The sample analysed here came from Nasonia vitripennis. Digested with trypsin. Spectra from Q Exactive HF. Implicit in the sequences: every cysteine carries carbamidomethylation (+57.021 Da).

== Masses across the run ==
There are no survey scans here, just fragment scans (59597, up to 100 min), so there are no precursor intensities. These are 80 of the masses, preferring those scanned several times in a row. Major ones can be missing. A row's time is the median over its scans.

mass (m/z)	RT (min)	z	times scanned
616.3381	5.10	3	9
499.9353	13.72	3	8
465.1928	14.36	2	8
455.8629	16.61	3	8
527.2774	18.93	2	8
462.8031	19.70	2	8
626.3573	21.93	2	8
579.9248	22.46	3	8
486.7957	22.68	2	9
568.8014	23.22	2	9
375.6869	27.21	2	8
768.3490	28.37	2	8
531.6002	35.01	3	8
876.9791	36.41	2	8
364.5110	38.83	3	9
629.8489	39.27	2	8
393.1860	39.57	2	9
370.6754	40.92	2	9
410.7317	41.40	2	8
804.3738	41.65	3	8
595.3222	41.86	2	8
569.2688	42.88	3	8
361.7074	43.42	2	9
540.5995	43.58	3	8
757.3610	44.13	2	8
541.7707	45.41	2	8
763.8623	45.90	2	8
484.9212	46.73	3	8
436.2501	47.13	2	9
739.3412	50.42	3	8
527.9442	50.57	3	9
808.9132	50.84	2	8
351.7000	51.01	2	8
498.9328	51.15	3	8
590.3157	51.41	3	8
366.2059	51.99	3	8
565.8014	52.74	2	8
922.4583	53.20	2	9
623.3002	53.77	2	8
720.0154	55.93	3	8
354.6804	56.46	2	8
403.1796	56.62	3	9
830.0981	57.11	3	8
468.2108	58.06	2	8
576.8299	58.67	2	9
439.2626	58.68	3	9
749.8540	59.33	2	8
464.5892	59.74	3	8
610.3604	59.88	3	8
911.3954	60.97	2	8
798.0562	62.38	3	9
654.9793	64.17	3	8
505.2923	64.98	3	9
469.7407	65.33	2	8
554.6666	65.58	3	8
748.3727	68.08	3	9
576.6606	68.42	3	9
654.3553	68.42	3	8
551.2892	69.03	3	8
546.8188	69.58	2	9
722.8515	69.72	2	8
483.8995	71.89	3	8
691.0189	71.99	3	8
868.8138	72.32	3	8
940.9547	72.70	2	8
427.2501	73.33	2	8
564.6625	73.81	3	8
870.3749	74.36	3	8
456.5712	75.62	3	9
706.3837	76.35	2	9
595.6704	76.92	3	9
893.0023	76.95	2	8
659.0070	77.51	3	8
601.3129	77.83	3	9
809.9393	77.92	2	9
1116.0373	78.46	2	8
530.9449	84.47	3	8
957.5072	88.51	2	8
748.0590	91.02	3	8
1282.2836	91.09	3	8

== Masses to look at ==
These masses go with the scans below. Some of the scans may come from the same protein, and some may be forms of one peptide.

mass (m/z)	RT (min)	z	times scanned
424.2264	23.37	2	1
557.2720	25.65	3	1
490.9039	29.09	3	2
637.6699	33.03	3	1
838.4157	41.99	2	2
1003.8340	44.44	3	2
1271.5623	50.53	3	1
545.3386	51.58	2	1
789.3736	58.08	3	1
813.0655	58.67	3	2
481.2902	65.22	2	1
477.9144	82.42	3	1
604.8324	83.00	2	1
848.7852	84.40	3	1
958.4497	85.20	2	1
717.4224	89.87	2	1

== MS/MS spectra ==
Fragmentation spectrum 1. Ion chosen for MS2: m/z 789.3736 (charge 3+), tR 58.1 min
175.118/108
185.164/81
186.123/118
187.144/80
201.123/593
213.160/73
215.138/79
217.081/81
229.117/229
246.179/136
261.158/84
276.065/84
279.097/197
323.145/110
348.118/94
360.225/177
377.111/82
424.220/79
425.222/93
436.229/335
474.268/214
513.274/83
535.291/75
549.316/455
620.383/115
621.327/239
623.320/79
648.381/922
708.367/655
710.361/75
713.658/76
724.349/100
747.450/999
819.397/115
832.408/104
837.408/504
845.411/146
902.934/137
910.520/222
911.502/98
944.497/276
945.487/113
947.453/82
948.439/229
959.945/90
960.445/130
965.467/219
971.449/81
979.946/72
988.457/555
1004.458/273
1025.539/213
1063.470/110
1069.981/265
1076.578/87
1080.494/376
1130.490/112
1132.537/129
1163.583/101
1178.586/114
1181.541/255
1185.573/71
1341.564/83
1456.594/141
Peaks accounted for:
| m/z | ion |
|---|---|
| 747.450 | b8 |
| 648.381 | b7 |
| 708.367 | y6 |
| 837.408 | y7 |
| 549.316 | b6 |
| 1080.494 | y9 |
| 436.229 | b5 |
| 1181.541 | y10 |
| 621.327 | y5 |
| 948.439 | y8-NH3 |
| 910.520 | b9 |
| 965.467 | y8 |
| 474.268 | y4 |
| 1025.539 | b10 |
| 279.097 | int. YD |
| 360.225 | y3 |
| 1456.594 | y12 |
| 246.179 | y2 |
| 819.397 | y7-H2O |
| 620.383 | a7 |
| 323.145 | b4 |
| 1063.470 | y9-NH3 |
| 276.065 | int. DC |
| 513.274 | b10++ |
| 1341.564 | y11 |
| 947.453 | y8-H2O |
| 377.111 | int. DCT |
| 217.081 | int. TD |
| 185.164 | int. IV-CO |
| 213.160 | int. IV |
| 1185.573 | b11 |
Peptide call: GAHGIIVVYDCTDQESFNNVK
Estimated confidence: confident
From: Ras-related protein Rab-1A (100114465, A0A7M7GC71)

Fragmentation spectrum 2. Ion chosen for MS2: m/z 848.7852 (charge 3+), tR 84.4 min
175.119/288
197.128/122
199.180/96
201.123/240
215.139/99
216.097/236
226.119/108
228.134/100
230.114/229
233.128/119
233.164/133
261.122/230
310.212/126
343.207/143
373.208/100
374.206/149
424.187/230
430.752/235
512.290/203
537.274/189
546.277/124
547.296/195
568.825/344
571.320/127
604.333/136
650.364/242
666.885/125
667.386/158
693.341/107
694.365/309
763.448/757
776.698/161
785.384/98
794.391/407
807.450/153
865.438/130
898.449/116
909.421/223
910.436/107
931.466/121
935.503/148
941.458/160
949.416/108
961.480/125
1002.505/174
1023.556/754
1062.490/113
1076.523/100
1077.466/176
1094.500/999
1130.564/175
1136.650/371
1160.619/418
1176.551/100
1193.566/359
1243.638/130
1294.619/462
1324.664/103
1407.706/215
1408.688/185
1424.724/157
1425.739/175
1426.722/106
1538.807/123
Peaks accounted for:
| m/z | ion |
|---|---|
| 1094.500 | y9 |
| 763.448 | b7 |
| 1023.556 | b9 |
| 1294.619 | y11 |
| 794.391 | y6 |
| 1136.650 | b10 |
| 1193.566 | y10 |
| 568.825 | b10++ |
| 175.119 | y1 |
| 650.364 | b6 |
| 201.123 | int. TV |
| 430.752 | b8++ |
| 261.122 | int. PY |
| 230.114 | b2 |
| 909.421 | y7 |
| 1407.706 | y12 |
| 512.290 | b9++ |
| 537.274 | b5 |
| 1077.466 | y9-NH3 |
| 667.386 | b12-NH3++ |
| 374.206 | int. LPY |
| 666.885 | b12-H2O++ |
| 546.277 | y4 |
| 197.128 | int. LT-H2O |
| 233.128 | int. PY-CO |
| 693.341 | y5 |
| 1176.551 | y10-NH3 |
| 228.134 | int. QV |
| 215.139 | int. LT |
Peptide call: TQVHALLPYILTVANDTFYAHR at M+1
Estimated confidence: confident
From: Neurochondrin-like protein (103316962, A0A7M7M241)

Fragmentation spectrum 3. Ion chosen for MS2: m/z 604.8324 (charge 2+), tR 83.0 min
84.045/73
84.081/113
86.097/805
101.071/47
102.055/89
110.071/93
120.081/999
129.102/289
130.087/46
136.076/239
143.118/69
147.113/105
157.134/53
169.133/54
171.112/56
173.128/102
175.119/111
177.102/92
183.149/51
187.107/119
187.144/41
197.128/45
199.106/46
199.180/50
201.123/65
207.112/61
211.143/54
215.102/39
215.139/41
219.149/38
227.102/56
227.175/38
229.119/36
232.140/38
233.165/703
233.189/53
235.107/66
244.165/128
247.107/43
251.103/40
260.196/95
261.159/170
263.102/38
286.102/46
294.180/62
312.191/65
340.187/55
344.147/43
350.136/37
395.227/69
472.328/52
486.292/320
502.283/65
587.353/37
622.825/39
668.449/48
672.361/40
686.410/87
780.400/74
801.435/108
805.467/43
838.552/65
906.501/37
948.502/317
Peaks accounted for:
| m/z | ion |
|---|---|
| 120.081 | Imm-F |
| 86.097 | Imm-L/I |
| 233.165 | a2 |
| 486.292 | y4 |
| 948.502 | y8 |
| 129.102 | y1-H2O |
| 261.159 | b2 |
| 84.081 | Imm-K-NH3 |
| 801.435 | y7 |
| 147.113 | y1 |
| 173.128 | int. SL-CO |
| 260.196 | y2 |
| 102.055 | Imm-E |
| 686.410 | y6 |
| 84.045 | Imm-E-H2O |
| 235.107 | int. FD-CO |
| 201.123 | int. SL |
| 227.102 | int. PE |
| 340.187 | int. LPE |
| 211.143 | int. LP |
| 183.149 | int. LP-CO |
| 199.106 | int. PE-CO |
| 130.087 | y1-NH3 |
| 263.102 | int. FD |
| 350.136 | int. FDS |
Peptide call: FIFDSLPELK
Estimated confidence: confident
From: Neurochondrin-like protein (103316962, A0A7M7M241)

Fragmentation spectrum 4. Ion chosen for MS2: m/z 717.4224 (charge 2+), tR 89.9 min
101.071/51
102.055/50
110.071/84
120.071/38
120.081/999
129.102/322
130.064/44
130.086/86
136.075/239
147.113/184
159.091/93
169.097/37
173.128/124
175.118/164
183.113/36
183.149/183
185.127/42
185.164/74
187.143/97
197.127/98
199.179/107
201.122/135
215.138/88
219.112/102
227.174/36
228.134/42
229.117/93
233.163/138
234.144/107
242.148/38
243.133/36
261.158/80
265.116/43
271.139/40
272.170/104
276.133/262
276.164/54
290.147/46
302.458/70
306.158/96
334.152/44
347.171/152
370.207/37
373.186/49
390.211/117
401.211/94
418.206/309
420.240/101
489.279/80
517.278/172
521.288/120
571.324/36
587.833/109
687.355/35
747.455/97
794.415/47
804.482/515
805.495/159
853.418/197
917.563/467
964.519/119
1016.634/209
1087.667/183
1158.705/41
Peaks accounted for:
| m/z | ion |
|---|---|
| 120.081 | Imm-F |
| 804.482 | y8 |
| 917.563 | y9 |
| 129.102 | y1-H2O |
| 418.206 | b5 |
| 276.133 | b3 |
| 1016.634 | y10 |
| 147.113 | y1 |
| 1087.667 | y11 |
| 517.278 | b6 |
| 347.171 | b4 |
| 521.288 | y5 |
| 390.211 | a5 |
| 199.179 | int. LL-CO |
| 234.144 | y2 |
| 219.112 | int. AF |
| 420.240 | y4 |
| 197.127 | int. LT-H2O |
| 747.455 | y7 |
| 187.143 | int. LT-CO |
| 215.138 | int. LT |
| 130.086 | y1-NH3 |
| 489.279 | a6 |
| 101.071 | a2 |
| 290.147 | int. AFA |
| 1158.705 | y12 |
| 242.148 | int. AAV |
| 227.174 | int. LL |
Peptide call: GAFAAVIGLLTSVSK
Estimated confidence: confident
From: Neurochondrin-like protein (103316962, A0A7M7M241)

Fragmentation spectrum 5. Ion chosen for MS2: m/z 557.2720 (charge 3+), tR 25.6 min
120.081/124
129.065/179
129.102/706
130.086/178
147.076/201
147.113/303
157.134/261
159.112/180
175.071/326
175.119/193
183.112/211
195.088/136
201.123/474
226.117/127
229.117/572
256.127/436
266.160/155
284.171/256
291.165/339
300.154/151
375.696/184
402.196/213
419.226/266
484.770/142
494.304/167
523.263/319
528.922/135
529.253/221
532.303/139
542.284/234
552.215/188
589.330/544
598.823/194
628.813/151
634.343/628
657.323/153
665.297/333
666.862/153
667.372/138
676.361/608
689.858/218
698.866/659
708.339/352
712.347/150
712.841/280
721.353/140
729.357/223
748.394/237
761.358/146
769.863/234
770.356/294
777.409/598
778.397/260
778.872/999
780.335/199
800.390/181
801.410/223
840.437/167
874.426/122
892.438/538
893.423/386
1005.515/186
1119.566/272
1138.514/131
Peaks accounted for:
| m/z | ion |
|---|---|
| 778.872 | y15++ |
| 129.102 | y1-H2O |
| 676.361 | y7 |
| 777.409 | y8 |
| 229.117 | b2 |
| 589.330 | y6 |
| 892.438 | y9 |
| 201.123 | a2 |
| 893.423 | b8 |
| 291.165 | y3 |
| 665.297 | b6 |
| 147.113 | y1 |
| 770.356 | y15-NH3++ |
| 712.841 | y14-NH3++ |
| 1119.566 | y11 |
| 419.226 | y4 |
| 778.397 | b7 |
| 769.863 | y15-H2O++ |
| 402.196 | y4-NH3 |
| 1005.515 | y10 |
| 130.086 | y1-NH3 |
| 657.323 | y13++ |
| 628.813 | y12++ |
| 712.347 | y14-H2O++ |
| 761.358 | b7-NH3 |
| 721.353 | y14++ |
| 532.303 | y5 |
| 195.088 | int. GH |
| 1138.514 | b11 |
| 874.426 | y9-H2O |
Peptide call: IDQGHNIDTSGIQGSK
Estimated confidence: probable
From: Ras-related protein Rab-1A (100114465, A0A7M7GC71)

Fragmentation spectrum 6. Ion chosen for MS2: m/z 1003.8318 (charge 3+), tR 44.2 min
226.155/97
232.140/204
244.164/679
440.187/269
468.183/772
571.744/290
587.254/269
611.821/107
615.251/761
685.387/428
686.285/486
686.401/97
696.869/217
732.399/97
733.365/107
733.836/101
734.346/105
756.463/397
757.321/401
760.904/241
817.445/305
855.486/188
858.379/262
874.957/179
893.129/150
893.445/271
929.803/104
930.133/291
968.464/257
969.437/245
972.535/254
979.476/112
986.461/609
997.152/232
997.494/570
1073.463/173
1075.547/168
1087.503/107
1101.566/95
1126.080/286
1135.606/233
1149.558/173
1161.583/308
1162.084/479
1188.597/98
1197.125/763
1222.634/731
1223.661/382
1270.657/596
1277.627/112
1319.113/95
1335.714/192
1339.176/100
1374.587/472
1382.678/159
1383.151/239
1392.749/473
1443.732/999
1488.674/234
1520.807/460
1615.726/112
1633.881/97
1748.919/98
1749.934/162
Peaks accounted for: nothing assigned
Peptide call: not identified
Several fragments fit a peptide of similar m/z: SDQHFAATTNSVDLGAGLSYTDKQQKPK (3+, m/z 1003.16): y2 244.164, b4 468.183, b5 615.251, b6 686.285, b7 757.321, b8 858.379, b10 1073.463, y9 1135.606, y10 1222.634, b13 1374.587, y12 1392.749, y14 1520.807, b16 1615.726, y15 1633.881, y16 1748.919

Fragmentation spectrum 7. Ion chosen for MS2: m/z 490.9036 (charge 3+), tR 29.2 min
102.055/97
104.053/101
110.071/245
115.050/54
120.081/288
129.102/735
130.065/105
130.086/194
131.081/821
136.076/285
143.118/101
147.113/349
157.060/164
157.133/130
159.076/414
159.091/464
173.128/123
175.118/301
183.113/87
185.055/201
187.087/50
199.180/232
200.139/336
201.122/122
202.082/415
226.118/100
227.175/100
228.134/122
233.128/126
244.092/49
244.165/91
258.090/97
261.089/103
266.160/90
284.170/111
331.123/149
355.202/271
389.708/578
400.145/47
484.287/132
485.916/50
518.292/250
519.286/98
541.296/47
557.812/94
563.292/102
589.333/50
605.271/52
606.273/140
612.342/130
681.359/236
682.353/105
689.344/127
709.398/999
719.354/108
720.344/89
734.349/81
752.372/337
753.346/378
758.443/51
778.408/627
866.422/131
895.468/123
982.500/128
Peaks accounted for:
| m/z | ion |
|---|---|
| 709.398 | y6 |
| 131.081 | a2 |
| 129.102 | y1-H2O |
| 159.091 | Imm-W |
| 159.076 | b2 |
| 147.113 | y1 |
| 355.202 | y6++ |
| 110.071 | Imm-H |
| 130.086 | y1-NH3 |
| 331.123 | int. SNE |
| 484.287 | y4 |
| 612.342 | y5 |
| 982.500 | y8 |
| 895.468 | y7 |
| 284.170 | y2 |
| 563.292 | int. PQSIH |
| 102.055 | Imm-E |
| 266.160 | y2-H2O |
Peptide call: SASNESWPQSIHK
Estimated confidence: confident
From: Neurochondrin-like protein (103316962, A0A7M7M241)

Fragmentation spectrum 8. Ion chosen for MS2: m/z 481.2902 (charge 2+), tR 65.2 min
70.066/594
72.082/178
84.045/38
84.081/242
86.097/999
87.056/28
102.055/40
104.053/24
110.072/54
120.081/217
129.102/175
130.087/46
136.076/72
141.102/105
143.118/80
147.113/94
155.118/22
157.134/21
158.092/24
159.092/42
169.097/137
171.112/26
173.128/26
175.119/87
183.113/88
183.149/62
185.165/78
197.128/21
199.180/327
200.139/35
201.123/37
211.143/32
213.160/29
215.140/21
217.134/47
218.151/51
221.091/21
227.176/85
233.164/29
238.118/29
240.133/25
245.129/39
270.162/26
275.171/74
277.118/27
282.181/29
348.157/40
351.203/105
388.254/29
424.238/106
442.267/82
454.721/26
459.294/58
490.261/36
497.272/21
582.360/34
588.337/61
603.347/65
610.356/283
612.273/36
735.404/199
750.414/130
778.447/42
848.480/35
Peaks accounted for:
| m/z | ion |
|---|---|
| 86.097 | Imm-L/I |
| 199.180 | a2 |
| 84.081 | Imm-K-NH3 |
| 120.081 | Imm-F |
| 735.404 | y7 |
| 129.102 | y1-H2O |
| 147.113 | y1 |
| 227.176 | b2 |
| 442.267 | y5-NH3 |
| 143.118 | int. IG-CO |
| 275.171 | y3 |
| 588.337 | y6 |
| 459.294 | y5 |
| 218.151 | y2 |
| 130.087 | y1-NH3 |
| 348.157 | int. FEA |
| 102.055 | Imm-E |
| 84.045 | Imm-E-H2O |
| 201.123 | y2-NH3 |
| 200.139 | y2-H2O |
| 848.480 | y8 |
| 388.254 | y4 |
| 277.118 | int. FE |
| 171.112 | int. IG |
Peptide call: LLFEAIGAK
Estimated confidence: confident
From: Neurochondrin-like protein (103316962, A0A7M7M241)

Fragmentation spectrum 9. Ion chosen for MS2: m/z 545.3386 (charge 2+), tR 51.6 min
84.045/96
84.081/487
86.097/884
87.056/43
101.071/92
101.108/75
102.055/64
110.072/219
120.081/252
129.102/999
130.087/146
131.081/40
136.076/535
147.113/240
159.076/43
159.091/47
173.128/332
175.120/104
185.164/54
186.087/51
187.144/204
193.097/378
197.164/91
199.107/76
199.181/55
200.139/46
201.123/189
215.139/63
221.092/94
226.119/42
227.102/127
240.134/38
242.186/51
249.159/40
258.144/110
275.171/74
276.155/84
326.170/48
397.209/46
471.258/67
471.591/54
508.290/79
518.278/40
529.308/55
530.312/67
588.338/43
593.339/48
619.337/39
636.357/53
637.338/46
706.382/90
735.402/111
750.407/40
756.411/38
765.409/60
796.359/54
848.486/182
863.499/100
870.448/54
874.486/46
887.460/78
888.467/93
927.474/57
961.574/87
Relative to scan 8, this peptide measures about 128.10 Da heavier. The peaks in common include scan 8's y1, y3, y6, y7 and y8.
Peaks accounted for:
| m/z | ion |
|---|---|
| 129.102 | y1-H2O |
| 86.097 | Imm-L/I |
| 84.081 | Imm-K-NH3 |
| 120.081 | Imm-F |
| 147.113 | y1 |
| 201.123 | y2-NH3 |
| 848.486 | y8 |
| 130.087 | y1-NH3 |
| 735.402 | y7 |
| 258.144 | y3-NH3 |
| 84.045 | Imm-E-H2O |
| 961.574 | y9 |
| 101.108 | a1 |
| 275.171 | y3 |
| 102.055 | Imm-E |
| 242.186 | b2 |
| 200.139 | y2-H2O |
| 588.338 | y6 |
Peptide call: KLLFEAIGAK
Estimated confidence: confident
From: Neurochondrin-like protein (103316962, A0A7M7M241)

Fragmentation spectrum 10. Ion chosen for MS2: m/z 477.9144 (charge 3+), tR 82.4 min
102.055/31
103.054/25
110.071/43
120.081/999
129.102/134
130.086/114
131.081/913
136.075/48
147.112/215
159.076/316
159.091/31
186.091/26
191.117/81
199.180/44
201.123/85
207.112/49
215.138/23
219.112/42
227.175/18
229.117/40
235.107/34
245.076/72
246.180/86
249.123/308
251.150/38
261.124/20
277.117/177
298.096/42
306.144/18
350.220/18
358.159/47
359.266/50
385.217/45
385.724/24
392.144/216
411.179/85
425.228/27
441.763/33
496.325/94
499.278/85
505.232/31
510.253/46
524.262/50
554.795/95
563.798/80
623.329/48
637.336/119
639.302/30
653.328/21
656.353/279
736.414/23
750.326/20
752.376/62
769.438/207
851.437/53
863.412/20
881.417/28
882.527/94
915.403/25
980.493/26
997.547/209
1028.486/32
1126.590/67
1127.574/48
Peaks accounted for:
| m/z | ion |
|---|---|
| 120.081 | Imm-F |
| 131.081 | a2 |
| 159.076 | b2 |
| 249.123 | int. FE-CO |
| 656.353 | y5 |
| 392.144 | int. FED |
| 147.112 | y1 |
| 997.547 | y8 |
| 769.438 | y6 |
| 277.117 | int. FE |
| 129.102 | y1-H2O |
| 637.336 | y10++ |
| 130.086 | y1-NH3 |
| 554.795 | y9-H2O++ |
| 882.527 | y7 |
| 496.325 | y4 |
| 246.180 | y2 |
| 411.179 | int. LCH |
| 499.278 | y8++ |
| 201.123 | int. DL-CO |
| 191.117 | int. AF-CO |
| 563.798 | y9++ |
| 245.076 | int. ED |
| 1126.590 | y9 |
| 524.262 | int. LLCH |
| 359.266 | y3 |
| 358.159 | int. EDL |
| 199.180 | int. LL-CO |
| 110.071 | Imm-H |
| 298.096 | int. CH |
| 219.112 | int. AF |
| 229.117 | int. DL |
| 251.150 | int. HL |
| 441.763 | y7++ |
| 102.055 | Imm-E |
| 350.220 | int. HLV |
| 306.144 | b3 |
| 227.175 | int. LL |
Peptide call: SAFEDLLCHLVK
Estimated confidence: confident
From: Neurochondrin-like protein (103316962, A0A7M7M241)

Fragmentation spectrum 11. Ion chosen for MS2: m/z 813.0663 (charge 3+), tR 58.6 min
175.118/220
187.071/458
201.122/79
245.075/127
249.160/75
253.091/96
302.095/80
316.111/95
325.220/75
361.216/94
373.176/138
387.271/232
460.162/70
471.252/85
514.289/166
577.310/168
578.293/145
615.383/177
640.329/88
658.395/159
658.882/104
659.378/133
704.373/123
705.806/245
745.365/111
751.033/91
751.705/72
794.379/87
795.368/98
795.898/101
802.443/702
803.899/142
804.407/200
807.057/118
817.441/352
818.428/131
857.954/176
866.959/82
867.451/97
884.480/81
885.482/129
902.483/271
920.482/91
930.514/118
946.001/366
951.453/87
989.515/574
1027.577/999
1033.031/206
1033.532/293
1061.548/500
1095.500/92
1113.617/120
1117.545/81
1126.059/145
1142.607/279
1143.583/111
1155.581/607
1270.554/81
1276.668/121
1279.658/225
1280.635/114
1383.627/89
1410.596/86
Peaks accounted for:
| m/z | ion |
|---|---|
| 1027.577 | y9 |
| 802.443 | y14++ |
| 989.515 | y18++ |
| 1061.548 | y20++ |
| 187.071 | b2 |
| 946.001 | y17++ |
| 817.441 | y7 |
| 1033.532 | y19++ M+1 |
| 1142.607 | y10 |
| 902.483 | y16++ |
| 705.806 | b14++ |
| 387.271 | y3 |
| 1279.658 | y11 |
| 175.118 | y1 |
| 1033.031 | y19++ |
| 615.383 | y5 |
| 857.954 | y15-H2O++ |
| 577.310 | int. PVKHD |
| 514.289 | y9++ |
| 1126.059 | y21++ |
| 245.075 | int. DE |
| 704.373 | y12++ |
| 807.057 | p-H2O+++ |
| 930.514 | y8 |
| 253.091 | int. HD |
| 316.111 | b3 |
| 640.329 | y11++ |
| 1410.596 | b14 |
| 866.959 | y15++ |
| 1117.545 | y21-NH3++ |
| 302.095 | int. DEG |
| 201.122 | int. LS |
| 325.220 | int. PVK |
| 460.162 | b5 |
Peptide call: ADEGSSSAEPVKHDPLSDIDVLR
Estimated confidence: confident
From: Neurochondrin-like protein (103316962, A0A7M7M241)

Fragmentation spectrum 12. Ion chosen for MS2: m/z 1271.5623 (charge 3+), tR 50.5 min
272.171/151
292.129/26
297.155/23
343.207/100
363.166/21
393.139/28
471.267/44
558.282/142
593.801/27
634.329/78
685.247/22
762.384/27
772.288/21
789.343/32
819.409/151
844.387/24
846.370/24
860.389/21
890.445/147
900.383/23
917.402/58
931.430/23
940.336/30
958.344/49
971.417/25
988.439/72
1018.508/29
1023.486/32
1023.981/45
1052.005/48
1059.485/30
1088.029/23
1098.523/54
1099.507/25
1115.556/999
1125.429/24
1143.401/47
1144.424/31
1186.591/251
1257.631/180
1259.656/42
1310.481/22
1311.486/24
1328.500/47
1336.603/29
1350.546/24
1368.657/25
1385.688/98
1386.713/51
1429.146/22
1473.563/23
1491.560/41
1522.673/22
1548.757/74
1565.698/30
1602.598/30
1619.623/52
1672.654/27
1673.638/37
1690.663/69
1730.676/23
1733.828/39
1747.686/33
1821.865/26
Peaks accounted for: nothing assigned
Peptide call: unknown

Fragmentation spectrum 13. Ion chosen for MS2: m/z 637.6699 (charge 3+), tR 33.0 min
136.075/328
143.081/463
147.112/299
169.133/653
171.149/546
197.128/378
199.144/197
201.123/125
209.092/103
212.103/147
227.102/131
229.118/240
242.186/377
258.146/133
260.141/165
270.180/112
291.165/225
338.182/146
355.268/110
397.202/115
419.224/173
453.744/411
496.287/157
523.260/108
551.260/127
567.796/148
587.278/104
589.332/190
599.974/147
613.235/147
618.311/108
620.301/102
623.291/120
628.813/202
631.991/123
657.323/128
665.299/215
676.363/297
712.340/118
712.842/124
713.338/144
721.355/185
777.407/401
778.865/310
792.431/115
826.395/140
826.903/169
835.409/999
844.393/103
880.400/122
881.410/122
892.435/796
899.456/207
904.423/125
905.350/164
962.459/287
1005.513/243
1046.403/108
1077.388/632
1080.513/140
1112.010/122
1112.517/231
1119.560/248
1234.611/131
Relative to scan 5, this peptide measures about 241.19 Da heavier. Shared peaks include scan 5's y8, y9, y10, y11, y12++, y13++, y14++ and y15++.
Peaks accounted for:
| m/z | ion |
|---|---|
| 835.409 | y16++ |
| 892.435 | y9 |
| 169.133 | b3-H2O++ |
| 453.744 | b8++ |
| 777.407 | y8 |
| 242.186 | b2 |
| 778.865 | y15++ |
| 147.112 | y1 |
| 676.363 | y7 |
| 1119.560 | y11 |
| 1005.513 | y10 |
| 229.118 | int. ID |
| 291.165 | y3 |
| 899.456 | y17++ |
| 628.813 | y12++ |
| 589.332 | y6 |
| 721.355 | y14++ |
| 419.224 | y4 |
| 826.903 | y16-H2O++ M+1 |
| 567.796 | b10++ |
| 599.974 | y17+++ |
| 713.338 | y14-NH3++ M+1 |
| 826.395 | y16-H2O++ |
| 258.146 | y5-NH3++ |
| 657.323 | y13++ |
| 201.123 | int. ID-CO |
| 712.842 | y14-NH3++ |
| 631.991 | p-NH3+++ |
| 792.431 | b7 |
| 355.268 | b3 |
| 620.301 | y12-NH3++ |
Peptide call: LKIDQGHNIDTSGIQGSK
Estimated confidence: confident
From: Ras-related protein Rab-1A (100114465, A0A7M7GC71)

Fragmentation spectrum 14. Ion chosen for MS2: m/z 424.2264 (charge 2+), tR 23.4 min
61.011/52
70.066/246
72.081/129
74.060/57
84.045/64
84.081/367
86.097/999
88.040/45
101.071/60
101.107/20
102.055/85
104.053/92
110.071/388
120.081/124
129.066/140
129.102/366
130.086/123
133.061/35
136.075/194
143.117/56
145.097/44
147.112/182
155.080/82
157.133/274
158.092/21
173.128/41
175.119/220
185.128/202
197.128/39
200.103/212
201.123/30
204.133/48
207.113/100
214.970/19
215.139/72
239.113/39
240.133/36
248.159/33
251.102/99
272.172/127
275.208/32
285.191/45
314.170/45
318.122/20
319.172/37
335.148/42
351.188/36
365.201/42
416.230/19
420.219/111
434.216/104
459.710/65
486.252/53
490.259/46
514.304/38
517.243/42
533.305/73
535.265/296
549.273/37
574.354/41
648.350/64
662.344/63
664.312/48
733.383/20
Peaks accounted for:
| m/z | ion |
|---|---|
| 86.097 | Imm-L/I |
| 535.265 | y4 |
| 175.119 | y1 |
| 200.103 | b3 |
| 129.066 | b2 |
| 72.081 | Imm-V |
| 434.216 | y3 |
| 648.350 | y5 |
| 101.071 | a2 |
| 74.060 | Imm-T |
| 335.148 | y2 |
| 351.188 | y6-H2O++ |
| 158.092 | y1-NH3 |
| 318.122 | y2-NH3 |
Peptide call: AGALTVCR
Estimated confidence: confident
From: Neurochondrin-like protein (103316962, A0A7M7M241)

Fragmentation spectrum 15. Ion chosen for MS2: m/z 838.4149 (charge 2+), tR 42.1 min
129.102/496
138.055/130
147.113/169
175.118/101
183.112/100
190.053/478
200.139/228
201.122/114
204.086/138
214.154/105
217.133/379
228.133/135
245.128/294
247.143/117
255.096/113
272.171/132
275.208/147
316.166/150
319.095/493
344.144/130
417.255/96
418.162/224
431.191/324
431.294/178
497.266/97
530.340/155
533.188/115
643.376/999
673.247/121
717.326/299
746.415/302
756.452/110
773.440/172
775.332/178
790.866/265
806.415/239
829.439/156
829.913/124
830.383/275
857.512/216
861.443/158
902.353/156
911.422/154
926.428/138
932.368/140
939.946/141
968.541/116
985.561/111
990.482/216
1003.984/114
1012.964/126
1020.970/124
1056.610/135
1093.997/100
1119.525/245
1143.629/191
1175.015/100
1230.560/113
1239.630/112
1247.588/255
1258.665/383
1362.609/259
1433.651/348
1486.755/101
Peaks accounted for:
| m/z | ion |
|---|---|
| 643.376 | y6 |
| 129.102 | y1-H2O |
| 319.095 | b2 |
| 190.053 | b1 |
| 1258.665 | y12 |
| 806.415 | p-CH4SO++ |
| 418.162 | b3 |
| 857.512 | y8 |
| 1143.629 | y11 |
| 431.294 | y4 |
| 147.113 | y1 |
| 902.353 | b8-H2O |
| 275.208 | y2 |
| 1056.610 | y10 |
| 344.144 | int. EVD |
| 829.913 | p-NH3++ |
| 673.247 | b6-H2O |
| 968.541 | y9-NH3 |
| 533.188 | b4 |
| 255.096 | b2-CH4SO |
| 985.561 | y9 |
| 756.452 | y7 |
| 1486.755 | y14 |
Peptide call: (ac)-M(ox)EVDSAQTIPDGVKK
Estimated confidence: confident
From: Neurochondrin-like protein (103316962, A0A7M7M241)

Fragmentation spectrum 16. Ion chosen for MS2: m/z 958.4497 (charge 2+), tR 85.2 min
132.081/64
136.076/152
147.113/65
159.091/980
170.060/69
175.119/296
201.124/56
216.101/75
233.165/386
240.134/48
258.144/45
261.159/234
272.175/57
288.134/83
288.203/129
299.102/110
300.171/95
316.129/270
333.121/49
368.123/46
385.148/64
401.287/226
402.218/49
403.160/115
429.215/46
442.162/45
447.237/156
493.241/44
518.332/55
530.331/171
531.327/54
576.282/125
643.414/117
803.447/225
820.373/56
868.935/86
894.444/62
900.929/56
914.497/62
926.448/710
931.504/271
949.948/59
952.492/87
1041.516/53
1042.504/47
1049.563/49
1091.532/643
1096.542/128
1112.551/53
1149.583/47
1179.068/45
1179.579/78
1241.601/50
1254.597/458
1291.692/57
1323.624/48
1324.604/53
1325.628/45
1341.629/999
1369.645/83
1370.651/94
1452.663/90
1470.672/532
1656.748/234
Peaks accounted for:
| m/z | ion |
|---|---|
| 1370.651 | y12 M+1 |
| 1369.645 | y12 |
| 147.113 | y1 |
| 894.444 | y8 |
| 900.929 | y16++ |
| 1041.516 | y9 |
| 1112.551 | y10 |
| 333.121 | b3 |
Peptide call: NAM(ox)NVEQAFMTMAAEIK at M+1
Estimated confidence: possible
From: Ras-related protein Rab-1A (100114465, A0A7M7GC71), if the peptide is right

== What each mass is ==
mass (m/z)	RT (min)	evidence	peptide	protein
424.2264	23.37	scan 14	AGALTVCR	Neurochondrin-like protein (A0A7M7M241)
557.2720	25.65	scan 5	IDQGHNIDTSGIQGSK	Ras-related protein Rab-1A (A0A7M7GC71)
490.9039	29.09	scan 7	SASNESWPQSIHK	Neurochondrin-like protein (A0A7M7M241)
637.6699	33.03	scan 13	LKIDQGHNIDTSGIQGSK	Ras-related protein Rab-1A (A0A7M7GC71)
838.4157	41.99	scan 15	(ac)-M(ox)EVDSAQTIPDGVKK	Neurochondrin-like protein (A0A7M7M241)
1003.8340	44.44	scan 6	unknown	-
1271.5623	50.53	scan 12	unknown	-
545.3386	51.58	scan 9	KLLFEAIGAK	Neurochondrin-like protein (A0A7M7M241)
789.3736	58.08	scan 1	GAHGIIVVYDCTDQESFNNVK	Ras-related protein Rab-1A (A0A7M7GC71)
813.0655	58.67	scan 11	ADEGSSSAEPVKHDPLSDIDVLR	Neurochondrin-like protein (A0A7M7M241)
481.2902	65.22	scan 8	LLFEAIGAK	Neurochondrin-like protein (A0A7M7M241)
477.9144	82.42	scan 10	SAFEDLLCHLVK	Neurochondrin-like protein (A0A7M7M241)
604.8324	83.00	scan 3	FIFDSLPELK	Neurochondrin-like protein (A0A7M7M241)
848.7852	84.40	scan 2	TQVHALLPYILTVANDTFYAHR at M+1	Neurochondrin-like protein (A0A7M7M241)
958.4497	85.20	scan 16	NAM(ox)NVEQAFMTMAAEIK at M+1 (only a guess)	Ras-related protein Rab-1A (A0A7M7GC71), if the peptide is right
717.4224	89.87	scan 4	GAFAAVIGLLTSVSK	Neurochondrin-like protein (A0A7M7M241)

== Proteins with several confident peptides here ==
- Scans 1, 5 and 13: 3 peptides of Ras-related protein Rab-1A (100114465, A0A7M7GC71). These scans cover residues 83-103 and 190-207 of its 211 residues. Scan 16 may belong here too.
- Scans 2, 3, 4, 7, 8, 9, 10, 11, 14 and 15: 10 peptides of Neurochondrin-like protein (103316962, A0A7M7M241). These scans cover residues 1-15, 51-60, 237-249, 359-373, 406-427, 441-463, 570-579, 704-715 and 727-734 of its 748 residues.